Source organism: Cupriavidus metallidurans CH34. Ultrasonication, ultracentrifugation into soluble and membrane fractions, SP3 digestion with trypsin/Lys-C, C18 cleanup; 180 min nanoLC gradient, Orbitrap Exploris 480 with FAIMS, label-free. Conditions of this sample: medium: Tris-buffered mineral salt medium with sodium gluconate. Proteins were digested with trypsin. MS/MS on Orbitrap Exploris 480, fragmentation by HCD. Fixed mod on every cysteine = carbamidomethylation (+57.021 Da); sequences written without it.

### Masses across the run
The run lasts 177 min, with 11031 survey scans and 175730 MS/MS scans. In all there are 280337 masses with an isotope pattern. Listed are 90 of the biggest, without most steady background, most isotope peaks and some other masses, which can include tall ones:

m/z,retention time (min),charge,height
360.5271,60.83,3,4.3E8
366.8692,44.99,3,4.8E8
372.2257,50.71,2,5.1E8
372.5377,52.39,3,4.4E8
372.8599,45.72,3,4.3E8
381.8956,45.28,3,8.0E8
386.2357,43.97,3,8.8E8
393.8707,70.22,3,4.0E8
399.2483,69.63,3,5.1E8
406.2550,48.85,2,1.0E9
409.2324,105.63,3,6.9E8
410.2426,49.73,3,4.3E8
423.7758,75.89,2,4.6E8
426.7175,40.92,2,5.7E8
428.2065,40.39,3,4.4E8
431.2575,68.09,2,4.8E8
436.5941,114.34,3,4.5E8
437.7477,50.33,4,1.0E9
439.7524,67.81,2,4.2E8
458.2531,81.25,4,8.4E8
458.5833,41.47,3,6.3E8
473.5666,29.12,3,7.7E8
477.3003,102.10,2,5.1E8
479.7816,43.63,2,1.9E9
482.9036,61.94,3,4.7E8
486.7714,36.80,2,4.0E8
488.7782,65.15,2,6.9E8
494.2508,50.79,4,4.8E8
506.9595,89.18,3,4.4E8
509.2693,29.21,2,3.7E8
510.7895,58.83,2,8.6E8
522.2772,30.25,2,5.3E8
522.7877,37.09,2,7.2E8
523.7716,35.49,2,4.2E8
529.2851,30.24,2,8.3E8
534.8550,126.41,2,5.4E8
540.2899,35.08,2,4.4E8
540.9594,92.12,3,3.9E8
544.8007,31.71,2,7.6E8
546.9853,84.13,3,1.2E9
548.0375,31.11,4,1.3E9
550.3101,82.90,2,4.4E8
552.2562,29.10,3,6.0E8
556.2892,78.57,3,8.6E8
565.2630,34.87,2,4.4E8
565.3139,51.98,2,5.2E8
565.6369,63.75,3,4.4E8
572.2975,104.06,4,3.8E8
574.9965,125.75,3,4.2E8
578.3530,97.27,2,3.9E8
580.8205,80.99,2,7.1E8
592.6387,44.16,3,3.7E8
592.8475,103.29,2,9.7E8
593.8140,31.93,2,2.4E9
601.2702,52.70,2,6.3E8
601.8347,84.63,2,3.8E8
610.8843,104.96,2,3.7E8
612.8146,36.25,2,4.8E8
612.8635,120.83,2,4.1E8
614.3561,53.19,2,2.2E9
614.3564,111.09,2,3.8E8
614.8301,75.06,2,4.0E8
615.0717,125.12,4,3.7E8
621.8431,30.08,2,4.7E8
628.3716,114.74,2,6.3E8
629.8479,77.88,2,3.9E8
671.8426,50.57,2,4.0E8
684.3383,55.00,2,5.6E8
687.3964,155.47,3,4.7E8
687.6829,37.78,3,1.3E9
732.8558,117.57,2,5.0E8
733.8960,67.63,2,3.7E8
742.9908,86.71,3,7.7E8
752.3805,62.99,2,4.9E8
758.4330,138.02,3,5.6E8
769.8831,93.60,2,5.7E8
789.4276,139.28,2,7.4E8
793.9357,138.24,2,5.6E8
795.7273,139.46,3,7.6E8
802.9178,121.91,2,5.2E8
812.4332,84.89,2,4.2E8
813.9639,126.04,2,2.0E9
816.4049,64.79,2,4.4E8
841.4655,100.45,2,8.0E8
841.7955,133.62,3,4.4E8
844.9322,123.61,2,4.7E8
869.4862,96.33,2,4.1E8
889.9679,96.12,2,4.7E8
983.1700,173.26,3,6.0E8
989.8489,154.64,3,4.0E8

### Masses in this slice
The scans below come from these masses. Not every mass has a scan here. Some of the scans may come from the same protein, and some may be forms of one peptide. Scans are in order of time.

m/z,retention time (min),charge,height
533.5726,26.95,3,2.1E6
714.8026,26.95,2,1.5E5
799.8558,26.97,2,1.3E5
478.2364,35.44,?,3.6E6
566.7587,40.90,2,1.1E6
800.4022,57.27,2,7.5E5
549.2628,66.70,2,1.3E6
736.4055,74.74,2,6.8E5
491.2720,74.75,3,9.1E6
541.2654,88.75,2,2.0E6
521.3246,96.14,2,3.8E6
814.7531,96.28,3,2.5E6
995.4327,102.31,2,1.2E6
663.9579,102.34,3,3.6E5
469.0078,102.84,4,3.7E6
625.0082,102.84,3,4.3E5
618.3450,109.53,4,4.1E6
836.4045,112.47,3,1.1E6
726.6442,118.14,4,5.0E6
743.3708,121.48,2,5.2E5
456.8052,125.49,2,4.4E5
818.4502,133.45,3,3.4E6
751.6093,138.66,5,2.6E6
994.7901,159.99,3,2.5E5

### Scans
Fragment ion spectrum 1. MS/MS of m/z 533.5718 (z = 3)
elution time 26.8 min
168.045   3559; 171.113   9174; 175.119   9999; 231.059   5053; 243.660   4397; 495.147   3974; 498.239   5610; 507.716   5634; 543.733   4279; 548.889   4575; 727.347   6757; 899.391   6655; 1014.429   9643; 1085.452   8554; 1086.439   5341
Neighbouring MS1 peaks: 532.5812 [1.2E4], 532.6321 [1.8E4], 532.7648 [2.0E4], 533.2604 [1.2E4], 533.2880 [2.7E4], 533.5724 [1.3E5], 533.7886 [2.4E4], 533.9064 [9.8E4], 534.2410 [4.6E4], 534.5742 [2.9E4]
Possible sequences:
1) AVDDIADGDTQHADR [very high]
Source protein: Phytoene synthase (crtB, Q1LFR0)
Marked peaks:
168.045   3559 [?]; 171.113   9174 [b2]; 175.119   9999 [y1]; 231.059   5053 [int(DD)]; 243.660   4397 [?]; 495.147   3974 [?]; 498.239   5610 [y4]; 507.716   5634 [y9^2]; 543.733   4279 [?]; 548.889   4575 [?]; 727.347   6757 [y6]; 899.391   6655 [y8]; 1014.429   9643 [y9]; 1085.452   8554 [y10]; 1086.439   5341 [?]

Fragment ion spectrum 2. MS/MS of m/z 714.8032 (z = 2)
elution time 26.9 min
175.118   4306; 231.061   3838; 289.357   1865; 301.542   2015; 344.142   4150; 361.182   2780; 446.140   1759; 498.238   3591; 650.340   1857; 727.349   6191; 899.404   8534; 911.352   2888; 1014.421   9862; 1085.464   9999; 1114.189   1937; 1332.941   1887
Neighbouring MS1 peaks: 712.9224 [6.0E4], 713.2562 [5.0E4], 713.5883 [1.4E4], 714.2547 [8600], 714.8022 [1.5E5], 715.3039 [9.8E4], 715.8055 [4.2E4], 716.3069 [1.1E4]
Compared with scan 1, this peptide measures about 170.10 Da lighter. The two peak together, so the shorter may have broken off the longer in the ion source. The peaks in common include scan 1's y1, y4, y6, y8, y9 and y10.
Possible sequences:
1) DDIADGDTQHADR [very high]
Source protein: Phytoene synthase (crtB, Q1LFR0)
Marked peaks:
175.118   4306 [y1]; 231.061   3838 [b2]; 289.357   1865 [?]; 301.542   2015 [?]; 344.142   4150 [b3]; 361.182   2780 [y3]; 446.140   1759 [?]; 498.238   3591 [y4]; 650.340   1857 [?]; 727.349   6191 [y6]; 899.404   8534 [y8]; 911.352   2888 [?]; 1014.421   9862 [y9]; 1085.464   9999 [y10]; 1114.189   1937 [?]; 1332.941   1887 [?]

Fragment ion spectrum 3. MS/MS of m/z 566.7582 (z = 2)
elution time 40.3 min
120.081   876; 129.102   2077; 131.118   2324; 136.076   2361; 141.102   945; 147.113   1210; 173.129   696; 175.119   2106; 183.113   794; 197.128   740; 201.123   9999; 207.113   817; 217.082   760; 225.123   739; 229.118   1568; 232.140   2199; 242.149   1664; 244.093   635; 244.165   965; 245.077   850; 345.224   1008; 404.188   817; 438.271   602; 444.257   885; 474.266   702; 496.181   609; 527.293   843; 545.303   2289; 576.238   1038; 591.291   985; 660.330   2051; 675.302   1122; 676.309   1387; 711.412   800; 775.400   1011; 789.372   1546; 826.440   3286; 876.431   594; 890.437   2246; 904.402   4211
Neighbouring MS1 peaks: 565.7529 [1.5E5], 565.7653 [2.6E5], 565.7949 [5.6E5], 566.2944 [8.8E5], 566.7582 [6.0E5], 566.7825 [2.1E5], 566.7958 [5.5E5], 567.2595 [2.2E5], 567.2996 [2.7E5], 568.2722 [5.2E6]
Possible sequences:
1) DLDEDAEIGR [very high]
Source protein: Phytoene synthase (crtB, Q1LFR0)
Marked peaks:
120.081   876 [?]; 129.102   2077 [?]; 131.118   2324 [?]; 136.076   2361 [?]; 141.102   945 [?]; 147.113   1210 [?]; 173.129   696 [?]; 175.119   2106 [y1]; 183.113   794 [?]; 197.128   740 [?]; 201.123   9999 [a2]; 207.113   817 [?]; 217.082   760 [int(DE-CO)]; 225.123   739 [?]; 229.118   1568 [b2]; 232.140   2199 [y2]; 242.149   1664 [?]; 244.093   635 [?]; 244.165   965 [?]; 245.077   850 [int(DE)]; 345.224   1008 [y3]; 404.188   817 [?]; 438.271   602 [?]; 444.257   885 [?]; 474.266   702 [y4]; 496.181   609 [?]; 527.293   843 [y5-H2O]; 545.303   2289 [y5]; 576.238   1038 [?]; 591.291   985 [?]; 660.330   2051 [y6]; 675.302   1122 [?]; 676.309   1387 [?]; 711.412   800 [?]; 775.400   1011 [?]; 789.372   1546 [y7]; 826.440   3286 [?]; 876.431   594 [?]; 890.437   2246 [?]; 904.402   4211 [y8]

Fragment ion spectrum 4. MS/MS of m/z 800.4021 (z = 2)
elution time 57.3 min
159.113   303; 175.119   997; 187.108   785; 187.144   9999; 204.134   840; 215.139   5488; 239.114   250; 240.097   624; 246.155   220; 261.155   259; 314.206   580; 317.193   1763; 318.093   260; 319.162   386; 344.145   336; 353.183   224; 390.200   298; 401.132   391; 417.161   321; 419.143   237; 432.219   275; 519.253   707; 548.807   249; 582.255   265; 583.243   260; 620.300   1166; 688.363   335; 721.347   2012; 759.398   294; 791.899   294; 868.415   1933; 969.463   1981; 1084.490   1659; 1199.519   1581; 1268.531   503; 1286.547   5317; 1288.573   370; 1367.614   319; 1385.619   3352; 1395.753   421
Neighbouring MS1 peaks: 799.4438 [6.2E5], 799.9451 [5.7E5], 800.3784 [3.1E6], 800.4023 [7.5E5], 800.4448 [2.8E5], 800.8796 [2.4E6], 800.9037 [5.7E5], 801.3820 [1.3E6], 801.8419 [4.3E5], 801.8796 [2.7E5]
Possible sequences:
1) QQLDDLQAAQDINK [low]
Source protein: DNA repair protein RecN (recN, Q1LPP2), if the peptide is right
Marked peaks:
159.113   303 [?]; 175.119   997 [?]; 187.108   785 [?]; 187.144   9999 [?]; 204.134   840 [?]; 215.139   5488 [?]; 239.114   250 [b2-H2O]; 240.097   624 [b2-NH3]; 246.155   220 [?]; 261.155   259 [y2]; 314.206   580 [?]; 317.193   1763 [?]; 318.093   260 [?]; 319.162   386 [?]; 344.145   336 [?]; 353.183   224 [b3-NH3]; 390.200   298 [?]; 401.132   391 [?]; 417.161   321 [?]; 419.143   237 [?]; 432.219   275 [?]; 519.253   707 [?]; 548.807   249 [?]; 582.255   265 [b5-H2O]; 583.243   260 [b5-NH3]; 620.300   1166 [?]; 688.363   335 [y6]; 721.347   2012 [?]; 759.398   294 [y7]; 791.899   294 [p-NH3^2]; 868.415   1933 [?]; 969.463   1981 [?]; 1084.490   1659 [?]; 1199.519   1581 [?]; 1268.531   503 [?]; 1286.547   5317 [?]; 1288.573   370 [?]; 1367.614   319 [?]; 1385.619   3352 [?]; 1395.753   421 [?]
Likely interfering peptide: TIVSDDTFTTSDAAR/2 at m/z 800.38, with 175.119 y1, 215.139 b2, 246.155 y2, 314.206 b3, 317.193 y3, 432.219 y4, 519.253 y5, 620.300 y6, 721.347 y7, 868.415 y8, 969.463 y9, 1084.490 y10, 1199.519 y11, 1286.547 y12, 1385.619 y13

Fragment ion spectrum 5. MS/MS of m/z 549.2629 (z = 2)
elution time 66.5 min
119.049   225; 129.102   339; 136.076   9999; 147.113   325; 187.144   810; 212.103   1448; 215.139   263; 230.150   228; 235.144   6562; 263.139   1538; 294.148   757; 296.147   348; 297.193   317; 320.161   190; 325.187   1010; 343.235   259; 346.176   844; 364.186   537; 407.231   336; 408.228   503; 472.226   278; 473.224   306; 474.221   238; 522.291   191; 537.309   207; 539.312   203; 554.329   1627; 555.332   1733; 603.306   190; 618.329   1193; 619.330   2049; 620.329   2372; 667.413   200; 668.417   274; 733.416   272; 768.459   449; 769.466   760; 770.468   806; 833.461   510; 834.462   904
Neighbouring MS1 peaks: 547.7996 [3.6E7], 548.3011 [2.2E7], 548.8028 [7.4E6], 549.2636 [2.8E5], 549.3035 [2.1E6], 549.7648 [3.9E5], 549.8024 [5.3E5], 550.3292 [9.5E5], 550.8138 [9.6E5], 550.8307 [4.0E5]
Possible sequences: no confident match

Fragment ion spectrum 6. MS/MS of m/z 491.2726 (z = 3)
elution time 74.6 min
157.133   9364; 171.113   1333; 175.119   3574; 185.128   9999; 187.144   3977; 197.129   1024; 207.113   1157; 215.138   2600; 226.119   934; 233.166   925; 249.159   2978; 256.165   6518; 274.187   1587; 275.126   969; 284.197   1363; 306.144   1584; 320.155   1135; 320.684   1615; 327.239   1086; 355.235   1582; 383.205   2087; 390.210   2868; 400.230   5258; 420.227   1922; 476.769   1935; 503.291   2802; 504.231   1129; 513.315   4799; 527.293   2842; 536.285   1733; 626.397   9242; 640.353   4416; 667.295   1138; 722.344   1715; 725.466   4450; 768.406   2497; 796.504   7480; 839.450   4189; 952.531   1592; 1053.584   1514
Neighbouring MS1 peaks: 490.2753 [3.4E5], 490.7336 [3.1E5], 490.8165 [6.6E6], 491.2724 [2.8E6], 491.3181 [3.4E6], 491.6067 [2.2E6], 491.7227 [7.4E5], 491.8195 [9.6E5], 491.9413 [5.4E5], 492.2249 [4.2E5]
Possible sequences:
1) AAYLTLAQHLSGAR [very high]
Source protein: DNA repair protein RecN (recN, Q1LPP2)
Marked peaks:
157.133   9364 [?]; 171.113   1333 [?]; 175.119   3574 [y1]; 185.128   9999 [?]; 187.144   3977 [?]; 197.129   1024 [?]; 207.113   1157 [?]; 215.138   2600 [?]; 226.119   934 [?]; 233.166   925 [?]; 249.159   2978 [?]; 256.165   6518 [?]; 274.187   1587 [?]; 275.126   969 [?]; 284.197   1363 [?]; 306.144   1584 [b3]; 320.155   1135 [?]; 320.684   1615 [y6^2]; 327.239   1086 [?]; 355.235   1582 [?]; 383.205   2087 [?]; 390.210   2868 [y4]; 400.230   5258 [?]; 420.227   1922 [y8^2]; 476.769   1935 [y9^2]; 503.291   2802 [y5]; 504.231   1129 [?]; 513.315   4799 [?]; 527.293   2842 [y10^2]; 536.285   1733 [?]; 626.397   9242 [?]; 640.353   4416 [y6]; 667.295   1138 [?]; 722.344   1715 [?]; 725.466   4450 [?]; 768.406   2497 [y7]; 796.504   7480 [?]; 839.450   4189 [y8]; 952.531   1592 [y9]; 1053.584   1514 [y10]
Likely interfering peptide: ALAVILPQR/2 at m/z 490.82, with 185.128 b2, 256.165 b3, 355.235 b4, 400.230 y3, 513.315 y4, 626.397 y5, 725.466 y6, 796.504 y7

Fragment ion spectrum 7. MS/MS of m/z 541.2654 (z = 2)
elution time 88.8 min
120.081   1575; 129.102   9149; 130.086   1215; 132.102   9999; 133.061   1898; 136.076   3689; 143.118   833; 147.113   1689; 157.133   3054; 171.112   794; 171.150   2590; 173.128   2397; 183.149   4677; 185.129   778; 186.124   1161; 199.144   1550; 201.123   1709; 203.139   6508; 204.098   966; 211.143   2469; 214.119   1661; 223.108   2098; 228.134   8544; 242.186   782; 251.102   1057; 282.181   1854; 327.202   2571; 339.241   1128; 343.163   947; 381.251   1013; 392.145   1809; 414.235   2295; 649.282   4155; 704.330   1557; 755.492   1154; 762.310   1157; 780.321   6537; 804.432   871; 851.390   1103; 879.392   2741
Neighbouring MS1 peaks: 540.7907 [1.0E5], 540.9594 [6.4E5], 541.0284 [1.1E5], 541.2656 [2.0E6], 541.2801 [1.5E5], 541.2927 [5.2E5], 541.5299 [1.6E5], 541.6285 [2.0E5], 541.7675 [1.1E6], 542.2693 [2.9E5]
Possible sequences:
1) KEDFEMVAI [very high]
Source protein: Rubredoxin (rubA, Q1LQM2)
Marked peaks:
120.081   1575 [imm. F]; 129.102   9149 [?]; 130.086   1215 [?]; 132.102   9999 [y1]; 133.061   1898 [?]; 136.076   3689 [?]; 143.118   833 [?]; 147.113   1689 [?]; 157.133   3054 [?]; 171.112   794 [?]; 171.150   2590 [?]; 173.128   2397 [?]; 183.149   4677 [?]; 185.129   778 [y2-H2O]; 186.124   1161 [?]; 199.144   1550 [?]; 201.123   1709 [?]; 203.139   6508 [y2]; 204.098   966 [?]; 211.143   2469 [?]; 214.119   1661 [?]; 223.108   2098 [?]; 228.134   8544 [?]; 242.186   782 [?]; 251.102   1057 [?]; 282.181   1854 [?]; 327.202   2571 [?]; 339.241   1128 [?]; 343.163   947 [?]; 381.251   1013 [?]; 392.145   1809 [int(EDF)]; 414.235   2295 [?]; 649.282   4155 [b5]; 704.330   1557 [?]; 755.492   1154 [?]; 762.310   1157 [b6-H2O]; 780.321   6537 [b6]; 804.432   871 [?]; 851.390   1103 [?]; 879.392   2741 [b7]

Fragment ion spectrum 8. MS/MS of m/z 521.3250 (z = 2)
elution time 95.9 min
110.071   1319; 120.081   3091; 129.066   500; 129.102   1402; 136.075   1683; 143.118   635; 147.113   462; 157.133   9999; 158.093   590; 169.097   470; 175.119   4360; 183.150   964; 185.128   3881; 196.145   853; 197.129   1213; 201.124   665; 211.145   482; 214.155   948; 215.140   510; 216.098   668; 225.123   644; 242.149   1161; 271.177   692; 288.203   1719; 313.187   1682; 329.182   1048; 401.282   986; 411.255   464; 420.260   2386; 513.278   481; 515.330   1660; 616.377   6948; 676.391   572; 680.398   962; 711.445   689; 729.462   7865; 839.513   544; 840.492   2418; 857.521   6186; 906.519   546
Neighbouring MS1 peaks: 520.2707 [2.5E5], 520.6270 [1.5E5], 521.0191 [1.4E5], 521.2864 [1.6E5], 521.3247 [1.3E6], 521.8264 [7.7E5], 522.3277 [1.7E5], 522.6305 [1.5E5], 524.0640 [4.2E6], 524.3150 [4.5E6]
Possible sequences:
1) ALQLTNILR [very high]
Source protein: Phytoene synthase (crtB, Q1LFR0)
Marked peaks:
110.071   1319 [?]; 120.081   3091 [?]; 129.066   500 [?]; 129.102   1402 [?]; 136.075   1683 [?]; 143.118   635 [?]; 147.113   462 [?]; 157.133   9999 [a2]; 158.093   590 [y1-NH3]; 169.097   470 [?]; 175.119   4360 [y1]; 183.150   964 [?]; 185.128   3881 [b2]; 196.145   853 [?]; 197.129   1213 [int(LT-H2O)]; 201.124   665 [?]; 211.145   482 [?]; 214.155   948 [int(LQ-CO)]; 215.140   510 [int(LT)]; 216.098   668 [int(TN)]; 225.123   644 [?]; 242.149   1161 [int(LQ)]; 271.177   692 [y2-NH3]; 288.203   1719 [y2]; 313.187   1682 [b3]; 329.182   1048 [int(LTN)]; 401.282   986 [y3]; 411.255   464 [?]; 420.260   2386 [y7-H2O^2]; 513.278   481 [?]; 515.330   1660 [y4]; 616.377   6948 [y5]; 676.391   572 [?]; 680.398   962 [?]; 711.445   689 [y6-H2O]; 729.462   7865 [y6]; 839.513   544 [y7-H2O]; 840.492   2418 [y7-NH3]; 857.521   6186 [y7]; 906.519   546 [?]

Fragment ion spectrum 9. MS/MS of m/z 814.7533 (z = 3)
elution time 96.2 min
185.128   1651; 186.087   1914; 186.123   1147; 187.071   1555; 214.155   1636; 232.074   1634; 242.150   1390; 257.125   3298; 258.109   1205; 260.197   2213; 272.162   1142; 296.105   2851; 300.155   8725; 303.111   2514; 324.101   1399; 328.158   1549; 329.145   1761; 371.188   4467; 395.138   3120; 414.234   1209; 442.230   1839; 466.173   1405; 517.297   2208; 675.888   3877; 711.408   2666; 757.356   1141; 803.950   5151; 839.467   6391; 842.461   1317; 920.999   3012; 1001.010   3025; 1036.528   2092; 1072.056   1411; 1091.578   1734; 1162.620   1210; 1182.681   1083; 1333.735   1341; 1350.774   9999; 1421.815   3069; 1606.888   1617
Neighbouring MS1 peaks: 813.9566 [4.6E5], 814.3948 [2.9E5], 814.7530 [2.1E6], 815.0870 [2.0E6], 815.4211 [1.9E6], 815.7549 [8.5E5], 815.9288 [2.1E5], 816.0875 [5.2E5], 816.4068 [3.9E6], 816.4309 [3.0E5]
Possible sequences:
1) ADIAACYAGQAPAALRPLDEQIK [very high]
Source protein: Phytoene synthase (crtB, Q1LFR0)
Marked peaks:
185.128   1651 [int(IA)]; 186.087   1914 [int(GQ)]; 186.123   1147 [?]; 187.071   1555 [b2]; 214.155   1636 [int(QI-CO)]; 232.074   1634 [int(AC)]; 242.150   1390 [int(QI)]; 257.125   3298 [int(AGQ)]; 258.109   1205 [int(EQ)]; 260.197   2213 [y2]; 272.162   1142 [a3]; 296.105   2851 [int(CY-CO)]; 300.155   8725 [b3]; 303.111   2514 [int(AAC)]; 324.101   1399 [int(CY)]; 328.158   1549 [?]; 329.145   1761 [?]; 371.188   4467 [b4]; 395.138   3120 [int(ACY)]; 414.234   1209 [a5]; 442.230   1839 [b5]; 466.173   1405 [int(AACY)]; 517.297   2208 [y4]; 675.888   3877 [y12^2]; 711.408   2666 [y13^2]; 757.356   1141 [?]; 803.950   5151 [y15^2]; 839.467   6391 [y16^2]; 842.461   1317 [y7]; 920.999   3012 [y17^2]; 1001.010   3025 [y18^2]; 1036.528   2092 [y19^2]; 1072.056   1411 [y20^2]; 1091.578   1734 [?]; 1162.620   1210 [?]; 1182.681   1083 [y10]; 1333.735   1341 [y12-NH3]; 1350.774   9999 [y12]; 1421.815   3069 [y13]; 1606.888   1617 [y15]

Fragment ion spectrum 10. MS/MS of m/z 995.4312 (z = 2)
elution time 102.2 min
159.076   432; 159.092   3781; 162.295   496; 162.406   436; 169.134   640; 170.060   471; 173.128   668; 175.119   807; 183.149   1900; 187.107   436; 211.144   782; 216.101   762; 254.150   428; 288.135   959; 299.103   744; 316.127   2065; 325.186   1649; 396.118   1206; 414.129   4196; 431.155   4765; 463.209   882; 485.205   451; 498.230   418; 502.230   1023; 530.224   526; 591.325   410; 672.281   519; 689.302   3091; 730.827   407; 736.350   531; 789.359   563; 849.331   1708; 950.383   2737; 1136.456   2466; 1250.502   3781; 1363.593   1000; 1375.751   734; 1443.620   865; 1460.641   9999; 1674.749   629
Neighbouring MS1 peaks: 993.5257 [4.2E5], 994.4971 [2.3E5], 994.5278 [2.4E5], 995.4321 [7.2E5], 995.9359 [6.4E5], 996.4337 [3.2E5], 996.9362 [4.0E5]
Possible sequences:
1) WEDVPINWTCPECGAR [very high]
Source protein: Rubredoxin (rubA, Q1LQM2)
Marked peaks:
159.076   432 [?]; 159.092   3781 [imm. W]; 162.295   496 [?]; 162.406   436 [?]; 169.134   640 [?]; 170.060   471 [?]; 173.128   668 [?]; 175.119   807 [y1]; 183.149   1900 [int(PI-CO)]; 187.107   436 [?]; 211.144   782 [int(PI)]; 216.101   762 [?]; 254.150   428 [?]; 288.135   959 [a2]; 299.103   744 [?]; 316.127   2065 [b2]; 325.186   1649 [int(PIN)]; 396.118   1206 [?]; 414.129   4196 [?]; 431.155   4765 [b3]; 463.209   882 [y4]; 485.205   451 [?]; 498.230   418 [?]; 502.230   1023 [a4]; 530.224   526 [b4]; 591.325   410 [?]; 672.281   519 [y6-NH3]; 689.302   3091 [y6]; 730.827   407 [y12^2]; 736.350   531 [?]; 789.359   563 [?]; 849.331   1708 [y7]; 950.383   2737 [y8]; 1136.456   2466 [y9]; 1250.502   3781 [y10]; 1363.593   1000 [y11]; 1375.751   734 [?]; 1443.620   865 [y12-NH3]; 1460.641   9999 [y12]; 1674.749   629 [y14]

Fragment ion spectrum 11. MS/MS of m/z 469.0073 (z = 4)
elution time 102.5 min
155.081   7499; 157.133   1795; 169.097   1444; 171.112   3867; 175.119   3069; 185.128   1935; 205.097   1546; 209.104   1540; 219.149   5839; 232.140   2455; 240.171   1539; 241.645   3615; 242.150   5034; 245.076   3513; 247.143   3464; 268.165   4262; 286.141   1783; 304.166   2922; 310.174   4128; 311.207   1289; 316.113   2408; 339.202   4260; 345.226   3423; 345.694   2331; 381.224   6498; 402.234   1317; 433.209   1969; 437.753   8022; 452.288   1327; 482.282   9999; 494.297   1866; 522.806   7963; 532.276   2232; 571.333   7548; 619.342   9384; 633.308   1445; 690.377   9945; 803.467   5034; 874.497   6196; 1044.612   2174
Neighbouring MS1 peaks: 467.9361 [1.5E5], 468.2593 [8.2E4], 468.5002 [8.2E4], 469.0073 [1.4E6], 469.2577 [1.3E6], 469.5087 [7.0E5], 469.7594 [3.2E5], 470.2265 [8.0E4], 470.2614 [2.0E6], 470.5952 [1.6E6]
Possible sequences:
1) VFGLDEAPGIALAHHLGR [very high]
Source protein: Phytoene synthase (crtB, Q1LFR0)
Marked peaks:
155.081   7499 [int(PG)]; 157.133   1795 [int(IA-CO)]; 169.097   1444 [int(AP)]; 171.112   3867 [int(GL)]; 175.119   3069 [y1]; 185.128   1935 [int(IA)]; 205.097   1546 [int(FG)]; 209.104   1540 [int(AH)]; 219.149   5839 [a2]; 232.140   2455 [y2]; 240.171   1539 [?]; 241.645   3615 [y4^2]; 242.150   5034 [int(GIA)]; 245.076   3513 [int(DE)]; 247.143   3464 [b2]; 268.165   4262 [int(PGI)]; 286.141   1783 [int(GLD)]; 304.166   2922 [b3]; 310.174   4128 [y5^2]; 311.207   1289 [?]; 316.113   2408 [int(DEA)]; 339.202   4260 [int(APGI)]; 345.226   3423 [y3]; 345.694   2331 [y6^2]; 381.224   6498 [y11^3]; 402.234   1317 [y7^2]; 433.209   1969 [int(FGLD)]; 437.753   8022 [y8^2]; 452.288   1327 [int(PGIAL)]; 482.282   9999 [y4]; 494.297   1866 [y9^2]; 522.806   7963 [y10^2]; 532.276   2232 [b5]; 571.333   7548 [y11^2]; 619.342   9384 [y5]; 633.308   1445 [?]; 690.377   9945 [y6]; 803.467   5034 [y7]; 874.497   6196 [y8]; 1044.612   2174 [y10]

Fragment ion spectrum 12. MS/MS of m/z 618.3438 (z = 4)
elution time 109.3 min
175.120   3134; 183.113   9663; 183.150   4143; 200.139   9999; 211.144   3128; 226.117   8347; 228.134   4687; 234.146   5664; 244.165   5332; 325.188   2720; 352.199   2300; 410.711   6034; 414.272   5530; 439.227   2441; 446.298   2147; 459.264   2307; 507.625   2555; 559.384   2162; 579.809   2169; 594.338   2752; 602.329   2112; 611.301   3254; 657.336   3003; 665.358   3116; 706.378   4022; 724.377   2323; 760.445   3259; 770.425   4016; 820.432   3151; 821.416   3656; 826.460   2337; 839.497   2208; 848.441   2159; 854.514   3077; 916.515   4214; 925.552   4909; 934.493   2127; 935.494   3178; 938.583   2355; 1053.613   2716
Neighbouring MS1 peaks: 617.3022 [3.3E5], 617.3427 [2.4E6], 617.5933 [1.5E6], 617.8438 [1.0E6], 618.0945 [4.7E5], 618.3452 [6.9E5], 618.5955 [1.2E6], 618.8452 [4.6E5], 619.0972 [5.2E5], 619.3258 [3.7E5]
Possible sequences:
1) QVLCVTHLPQVAAQAGTHLLVSK [high]
Source protein: DNA repair protein RecN (recN, Q1LPP2)
Marked peaks:
175.120   3134 [?]; 183.113   9663 [?]; 183.150   4143 [?]; 200.139   9999 [a2]; 211.144   3128 [?]; 226.117   8347 [?]; 228.134   4687 [b2]; 234.146   5664 [y2]; 244.165   5332 [?]; 325.188   2720 [int(PQV)]; 352.199   2300 [int(THL)]; 410.711   6034 [b7-H2O^2]; 414.272   5530 [?]; 439.227   2441 [?]; 446.298   2147 [y4]; 459.264   2307 [?]; 507.625   2555 [?]; 559.384   2162 [y5]; 579.809   2169 [b10-H2O^2]; 594.338   2752 [?]; 602.329   2112 [?]; 611.301   3254 [?]; 657.336   3003 [?]; 665.358   3116 [b12-NH3^2]; 706.378   4022 [?]; 724.377   2323 [?]; 760.445   3259 [y15^2]; 770.425   4016 [?]; 820.432   3151 [?]; 821.416   3656 [?]; 826.460   2337 [?]; 839.497   2208 [?]; 848.441   2159 [?]; 854.514   3077 [y8]; 916.515   4214 [?]; 925.552   4909 [y9]; 934.493   2127 [b8-NH3]; 935.494   3178 [?]; 938.583   2355 [?]; 1053.613   2716 [y10]

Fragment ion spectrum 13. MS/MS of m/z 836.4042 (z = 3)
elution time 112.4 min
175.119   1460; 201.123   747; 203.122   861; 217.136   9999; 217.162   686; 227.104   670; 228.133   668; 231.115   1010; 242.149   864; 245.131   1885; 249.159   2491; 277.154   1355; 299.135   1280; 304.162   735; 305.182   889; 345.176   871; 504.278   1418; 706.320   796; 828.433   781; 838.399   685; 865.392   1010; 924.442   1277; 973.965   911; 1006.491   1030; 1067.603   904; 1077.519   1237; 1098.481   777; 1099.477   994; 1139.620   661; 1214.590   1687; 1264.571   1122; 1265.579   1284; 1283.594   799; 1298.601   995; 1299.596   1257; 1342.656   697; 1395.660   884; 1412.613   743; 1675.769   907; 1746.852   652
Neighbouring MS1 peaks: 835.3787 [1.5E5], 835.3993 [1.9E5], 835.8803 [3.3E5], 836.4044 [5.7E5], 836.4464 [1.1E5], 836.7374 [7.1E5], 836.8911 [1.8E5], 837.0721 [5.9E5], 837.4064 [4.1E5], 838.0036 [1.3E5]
Possible sequences:
1) MLGGTTVTATTMQHAEEMLAQGTK [high]
Source protein: DNA repair protein RecN (recN, Q1LPP2)
Marked peaks:
175.119   1460 [?]; 201.123   747 [int(TV)]; 203.122   861 [?]; 217.136   9999 [a2]; 217.162   686 [?]; 227.104   670 [?]; 228.133   668 [int(LGG)]; 231.115   1010 [?]; 242.149   864 [?]; 245.131   1885 [b2]; 249.159   2491 [?]; 277.154   1355 [?]; 299.135   1280 [?]; 304.162   735 [?]; 305.182   889 [y3]; 345.176   871 [?]; 504.278   1418 [y5]; 706.320   796 [?]; 828.433   781 [?]; 838.399   685 [y15^2]; 865.392   1010 [y16-NH3^2]; 924.442   1277 [y17^2]; 973.965   911 [y18^2]; 1006.491   1030 [y9]; 1067.603   904 [?]; 1077.519   1237 [y10]; 1098.481   777 [?]; 1099.477   994 [?]; 1139.620   661 [?]; 1214.590   1687 [y11]; 1264.571   1122 [?]; 1265.579   1284 [?]; 1283.594   799 [?]; 1298.601   995 [?]; 1299.596   1257 [?]; 1342.656   697 [y12]; 1395.660   884 [?]; 1412.613   743 [?]; 1675.769   907 [y15]; 1746.852   652 [?]

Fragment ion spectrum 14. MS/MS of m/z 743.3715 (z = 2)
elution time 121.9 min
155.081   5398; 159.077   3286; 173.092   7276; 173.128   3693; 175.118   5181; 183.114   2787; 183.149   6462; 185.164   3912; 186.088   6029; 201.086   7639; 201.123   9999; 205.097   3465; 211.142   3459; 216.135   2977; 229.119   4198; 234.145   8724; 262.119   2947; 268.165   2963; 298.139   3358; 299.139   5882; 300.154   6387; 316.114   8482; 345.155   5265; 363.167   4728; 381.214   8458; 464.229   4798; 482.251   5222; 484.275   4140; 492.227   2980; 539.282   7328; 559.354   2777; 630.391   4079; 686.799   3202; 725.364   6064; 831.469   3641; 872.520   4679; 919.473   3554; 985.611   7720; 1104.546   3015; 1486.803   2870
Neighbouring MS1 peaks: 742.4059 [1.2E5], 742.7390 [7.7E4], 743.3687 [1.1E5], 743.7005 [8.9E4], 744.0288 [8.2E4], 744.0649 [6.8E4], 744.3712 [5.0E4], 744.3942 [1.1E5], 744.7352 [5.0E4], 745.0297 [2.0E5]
Possible sequences: none found
A peptide near this m/z would explain some peaks: AEDLDSLSDAEVLELAGNLKK/3 at m/z 744.05, with 201.086 b2, 316.114 b3, 559.354 y5, 630.391 y6, 872.520 y8, 1486.803 y14

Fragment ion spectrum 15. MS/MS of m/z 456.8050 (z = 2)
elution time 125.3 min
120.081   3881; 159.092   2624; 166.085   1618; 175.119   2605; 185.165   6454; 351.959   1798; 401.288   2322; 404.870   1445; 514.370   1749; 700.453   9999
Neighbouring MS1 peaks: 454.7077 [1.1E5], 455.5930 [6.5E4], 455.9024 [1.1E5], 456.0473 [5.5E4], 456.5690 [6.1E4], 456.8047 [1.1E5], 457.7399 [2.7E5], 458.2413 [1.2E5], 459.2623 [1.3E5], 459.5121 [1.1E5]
Possible sequences:
1) LVWILLR [high]
Source protein: Phytoene synthase (crtB, Q1LFR0)
Marked peaks:
120.081   3881 [?]; 159.092   2624 [imm. W]; 166.085   1618 [?]; 175.119   2605 [y1]; 185.165   6454 [a2]; 351.959   1798 [?]; 401.288   2322 [y3]; 404.870   1445 [?]; 514.370   1749 [y4]; 700.453   9999 [y5]

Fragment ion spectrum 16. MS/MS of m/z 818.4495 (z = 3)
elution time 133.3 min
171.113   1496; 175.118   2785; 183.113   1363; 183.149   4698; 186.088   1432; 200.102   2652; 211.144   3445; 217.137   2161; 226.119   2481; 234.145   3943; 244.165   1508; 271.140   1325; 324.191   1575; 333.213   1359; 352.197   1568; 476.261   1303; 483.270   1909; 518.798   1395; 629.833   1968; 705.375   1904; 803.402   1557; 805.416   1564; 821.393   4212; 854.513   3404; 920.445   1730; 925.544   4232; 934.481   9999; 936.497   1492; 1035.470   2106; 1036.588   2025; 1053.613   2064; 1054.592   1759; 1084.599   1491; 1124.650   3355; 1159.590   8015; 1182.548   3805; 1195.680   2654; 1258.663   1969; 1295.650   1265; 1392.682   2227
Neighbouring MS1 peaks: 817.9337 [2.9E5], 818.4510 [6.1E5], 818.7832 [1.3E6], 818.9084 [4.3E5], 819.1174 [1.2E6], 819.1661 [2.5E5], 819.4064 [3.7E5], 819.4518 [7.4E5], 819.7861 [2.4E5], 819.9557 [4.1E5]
Against scan 12, the neutral mass is about 17.02 Da lighter. Shared peaks include that scan's y2, y8, y9 and y10.
Possible sequences:
1) (-17.03)-QVLCVTHLPQVAAQAGTHLLVSK [very high]
Source protein: DNA repair protein RecN (recN, Q1LPP2)
Marked peaks:
171.113   1496 [int(VA)]; 175.118   2785 [?]; 183.113   1363 [a2]; 183.149   4698 [int(LP-CO)]; 186.088   1432 [?]; 200.102   2652 [int(AQ)]; 211.144   3445 [int(LP)]; 217.137   2161 [?]; 226.119   2481 [int(PQ)]; 234.145   3943 [y2]; 244.165   1508 [?]; 271.140   1325 [int(AAQ)]; 324.191   1575 [b3]; 333.213   1359 [y3]; 352.197   1568 [int(THL)]; 476.261   1303 [int(HLPQ)]; 483.270   1909 [?]; 518.798   1395 [y10-NH3^2]; 629.833   1968 [b11^2]; 705.375   1904 [?]; 803.402   1557 [?]; 805.416   1564 [?]; 821.393   4212 [b7]; 854.513   3404 [y8]; 920.445   1730 [?]; 925.544   4232 [y9]; 934.481   9999 [b8]; 936.497   1492 [?]; 1035.470   2106 [?]; 1036.588   2025 [y10-NH3]; 1053.613   2064 [y10]; 1054.592   1759 [?]; 1084.599   1491 [?]; 1124.650   3355 [y11]; 1159.590   8015 [b10]; 1182.548   3805 [?]; 1195.680   2654 [y12]; 1258.663   1969 [b11]; 1295.650   1265 [?]; 1392.682   2227 [?]

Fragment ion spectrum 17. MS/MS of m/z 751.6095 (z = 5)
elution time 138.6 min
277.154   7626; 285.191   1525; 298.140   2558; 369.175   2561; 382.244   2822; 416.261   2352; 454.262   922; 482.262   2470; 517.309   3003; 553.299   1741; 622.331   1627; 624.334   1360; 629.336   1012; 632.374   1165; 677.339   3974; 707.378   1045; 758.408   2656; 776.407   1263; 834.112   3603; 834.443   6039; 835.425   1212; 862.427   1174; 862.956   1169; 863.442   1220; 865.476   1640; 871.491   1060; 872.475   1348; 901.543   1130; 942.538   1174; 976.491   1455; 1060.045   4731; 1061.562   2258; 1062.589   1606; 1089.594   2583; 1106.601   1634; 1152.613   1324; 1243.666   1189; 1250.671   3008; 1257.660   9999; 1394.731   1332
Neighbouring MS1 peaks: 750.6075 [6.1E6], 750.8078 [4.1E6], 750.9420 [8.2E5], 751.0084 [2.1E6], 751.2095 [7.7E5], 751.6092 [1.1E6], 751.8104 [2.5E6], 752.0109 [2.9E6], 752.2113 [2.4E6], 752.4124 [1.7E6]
Possible sequences:
1) LYLPAEALAAAGIPVGKPYDVIHHPAIAEVCTGIAR [high]
Source protein: Phytoene synthase (crtB, Q1LFR0)
Marked peaks:
277.154   7626 [b2]; 285.191   1525 [int(VGK)]; 298.140   2558 [int(PAE)]; 369.175   2561 [int(PAEA)]; 382.244   2822 [int(PVGK)]; 416.261   2352 [y4]; 454.262   922 [?]; 482.262   2470 [int(PAEAL)]; 517.309   3003 [y5]; 553.299   1741 [int(PAEALA)]; 622.331   1627 [?]; 624.334   1360 [?]; 629.336   1012 [y12^2]; 632.374   1165 [?]; 677.339   3974 [y6]; 707.378   1045 [?]; 758.408   2656 [b7]; 776.407   1263 [y7]; 834.112   3603 [y23^3]; 834.443   6039 [y23^3 isotope]; 835.425   1212 [?]; 862.427   1174 [?]; 862.956   1169 [?]; 863.442   1220 [?]; 865.476   1640 [b25^3]; 871.491   1060 [b8]; 872.475   1348 [y16^2]; 901.543   1130 [?]; 942.538   1174 [b9]; 976.491   1455 [y9]; 1060.045   4731 [y19^2]; 1061.562   2258 [?]; 1062.589   1606 [?]; 1089.594   2583 [y10]; 1106.601   1634 [?]; 1152.613   1324 [y21^2]; 1243.666   1189 [?]; 1250.671   3008 [y23^2]; 1257.660   9999 [y12]; 1394.731   1332 [y13]

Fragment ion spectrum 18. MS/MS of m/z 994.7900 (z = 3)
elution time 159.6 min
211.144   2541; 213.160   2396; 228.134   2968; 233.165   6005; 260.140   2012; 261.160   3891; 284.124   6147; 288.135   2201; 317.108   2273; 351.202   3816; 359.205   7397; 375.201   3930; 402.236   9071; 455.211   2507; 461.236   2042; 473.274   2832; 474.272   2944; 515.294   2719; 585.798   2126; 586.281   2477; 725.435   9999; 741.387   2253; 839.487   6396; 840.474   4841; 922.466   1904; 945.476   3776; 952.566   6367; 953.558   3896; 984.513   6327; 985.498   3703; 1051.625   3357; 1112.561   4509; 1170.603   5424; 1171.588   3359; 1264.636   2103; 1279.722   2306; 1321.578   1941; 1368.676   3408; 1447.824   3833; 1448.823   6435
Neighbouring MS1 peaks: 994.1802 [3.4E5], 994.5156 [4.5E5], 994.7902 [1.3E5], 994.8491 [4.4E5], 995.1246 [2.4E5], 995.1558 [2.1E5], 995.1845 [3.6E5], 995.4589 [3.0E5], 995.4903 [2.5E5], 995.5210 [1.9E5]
Possible sequences:
1) TWMCLICGWIYDEAAGAPEDGIAPGTK [low]
Source protein: Rubredoxin (rubA, Q1LQM2), if the peptide is right
Marked peaks:
211.144   2541 [?]; 213.160   2396 [?]; 228.134   2968 [y5-H2O^2]; 233.165   6005 [?]; 260.140   2012 [a2]; 261.160   3891 [?]; 284.124   6147 [?]; 288.135   2201 [b2]; 317.108   2273 [?]; 351.202   3816 [?]; 359.205   7397 [?]; 375.201   3930 [?]; 402.236   9071 [y4]; 455.211   2507 [?]; 461.236   2042 [?]; 473.274   2832 [y5]; 474.272   2944 [?]; 515.294   2719 [?]; 585.798   2126 [?]; 586.281   2477 [?]; 725.435   9999 [?]; 741.387   2253 [y8-NH3]; 839.487   6396 [?]; 840.474   4841 [?]; 922.466   1904 [?]; 945.476   3776 [?]; 952.566   6367 [?]; 953.558   3896 [?]; 984.513   6327 [?]; 985.498   3703 [?]; 1051.625   3357 [?]; 1112.561   4509 [y12]; 1170.603   5424 [?]; 1171.588   3359 [?]; 1264.636   2103 [?]; 1279.722   2306 [?]; 1321.578   1941 [?]; 1368.676   3408 [?]; 1447.824   3833 [?]; 1448.823   6435 [?]
Likely interfering peptide: IVPIEDMPYMADGTPADIVLNPLGVPSR/3 at m/z 994.18, with 213.160 b2, 359.205 y3, 515.294 y5, 725.435 y7, 952.566 y9, 1051.625 y10, 1447.824 y14

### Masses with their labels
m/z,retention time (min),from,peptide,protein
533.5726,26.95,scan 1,AVDDIADGDTQHADR,crtB
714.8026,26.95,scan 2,DDIADGDTQHADR,crtB
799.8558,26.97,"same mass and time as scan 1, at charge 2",AVDDIADGDTQHADR,crtB
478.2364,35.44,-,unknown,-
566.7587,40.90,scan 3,DLDEDAEIGR,crtB
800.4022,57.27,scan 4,QQLDDLQAAQDINK (uncertain),"recN, if the peptide is right"
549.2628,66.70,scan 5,unknown,-
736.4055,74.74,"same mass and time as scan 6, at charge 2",AAYLTLAQHLSGAR,recN
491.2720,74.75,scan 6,AAYLTLAQHLSGAR,recN
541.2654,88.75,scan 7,KEDFEMVAI,rubA
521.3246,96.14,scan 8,ALQLTNILR,crtB
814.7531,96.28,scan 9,ADIAACYAGQAPAALRPLDEQIK,crtB
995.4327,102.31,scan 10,WEDVPINWTCPECGAR,rubA
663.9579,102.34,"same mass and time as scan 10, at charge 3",WEDVPINWTCPECGAR,rubA
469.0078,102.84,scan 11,VFGLDEAPGIALAHHLGR,crtB
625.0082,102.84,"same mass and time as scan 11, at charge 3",VFGLDEAPGIALAHHLGR,crtB
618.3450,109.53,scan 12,QVLCVTHLPQVAAQAGTHLLVSK,recN
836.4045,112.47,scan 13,MLGGTTVTATTMQHAEEMLAQGTK,recN
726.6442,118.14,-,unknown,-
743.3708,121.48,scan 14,unknown,-
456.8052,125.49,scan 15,LVWILLR,crtB
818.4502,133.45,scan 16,(-17.03)-QVLCVTHLPQVAAQAGTHLLVSK,recN
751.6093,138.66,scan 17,LYLPAEALAAAGIPVGKPYDVIHHPAIAEVCTGIAR,crtB
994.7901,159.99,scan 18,TWMCLICGWIYDEAAGAPEDGIAPGTK (uncertain),"rubA, if the peptide is right"

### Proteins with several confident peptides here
- Scans 1, 2, 3, 8, 9, 11, 15 and 17: 8 peptides of Phytoene synthase (crtB, Q1LFR0). These scans cover residues 48-62, 71-93, 143-215 and 272-278 of its 282 residues.
- Scans 6, 12, 13 and 16: 3 peptides of DNA repair protein RecN (recN, Q1LPP2). These scans cover residues 357-370, 486-508 and 545-568 of its 589 residues. Scan 4 may belong here too.
- Scans 7 and 10: 2 peptides of Rubredoxin (rubA, Q1LQM2). These scans cover residues 40-64 of its 64 residues. Scan 18 may belong here too.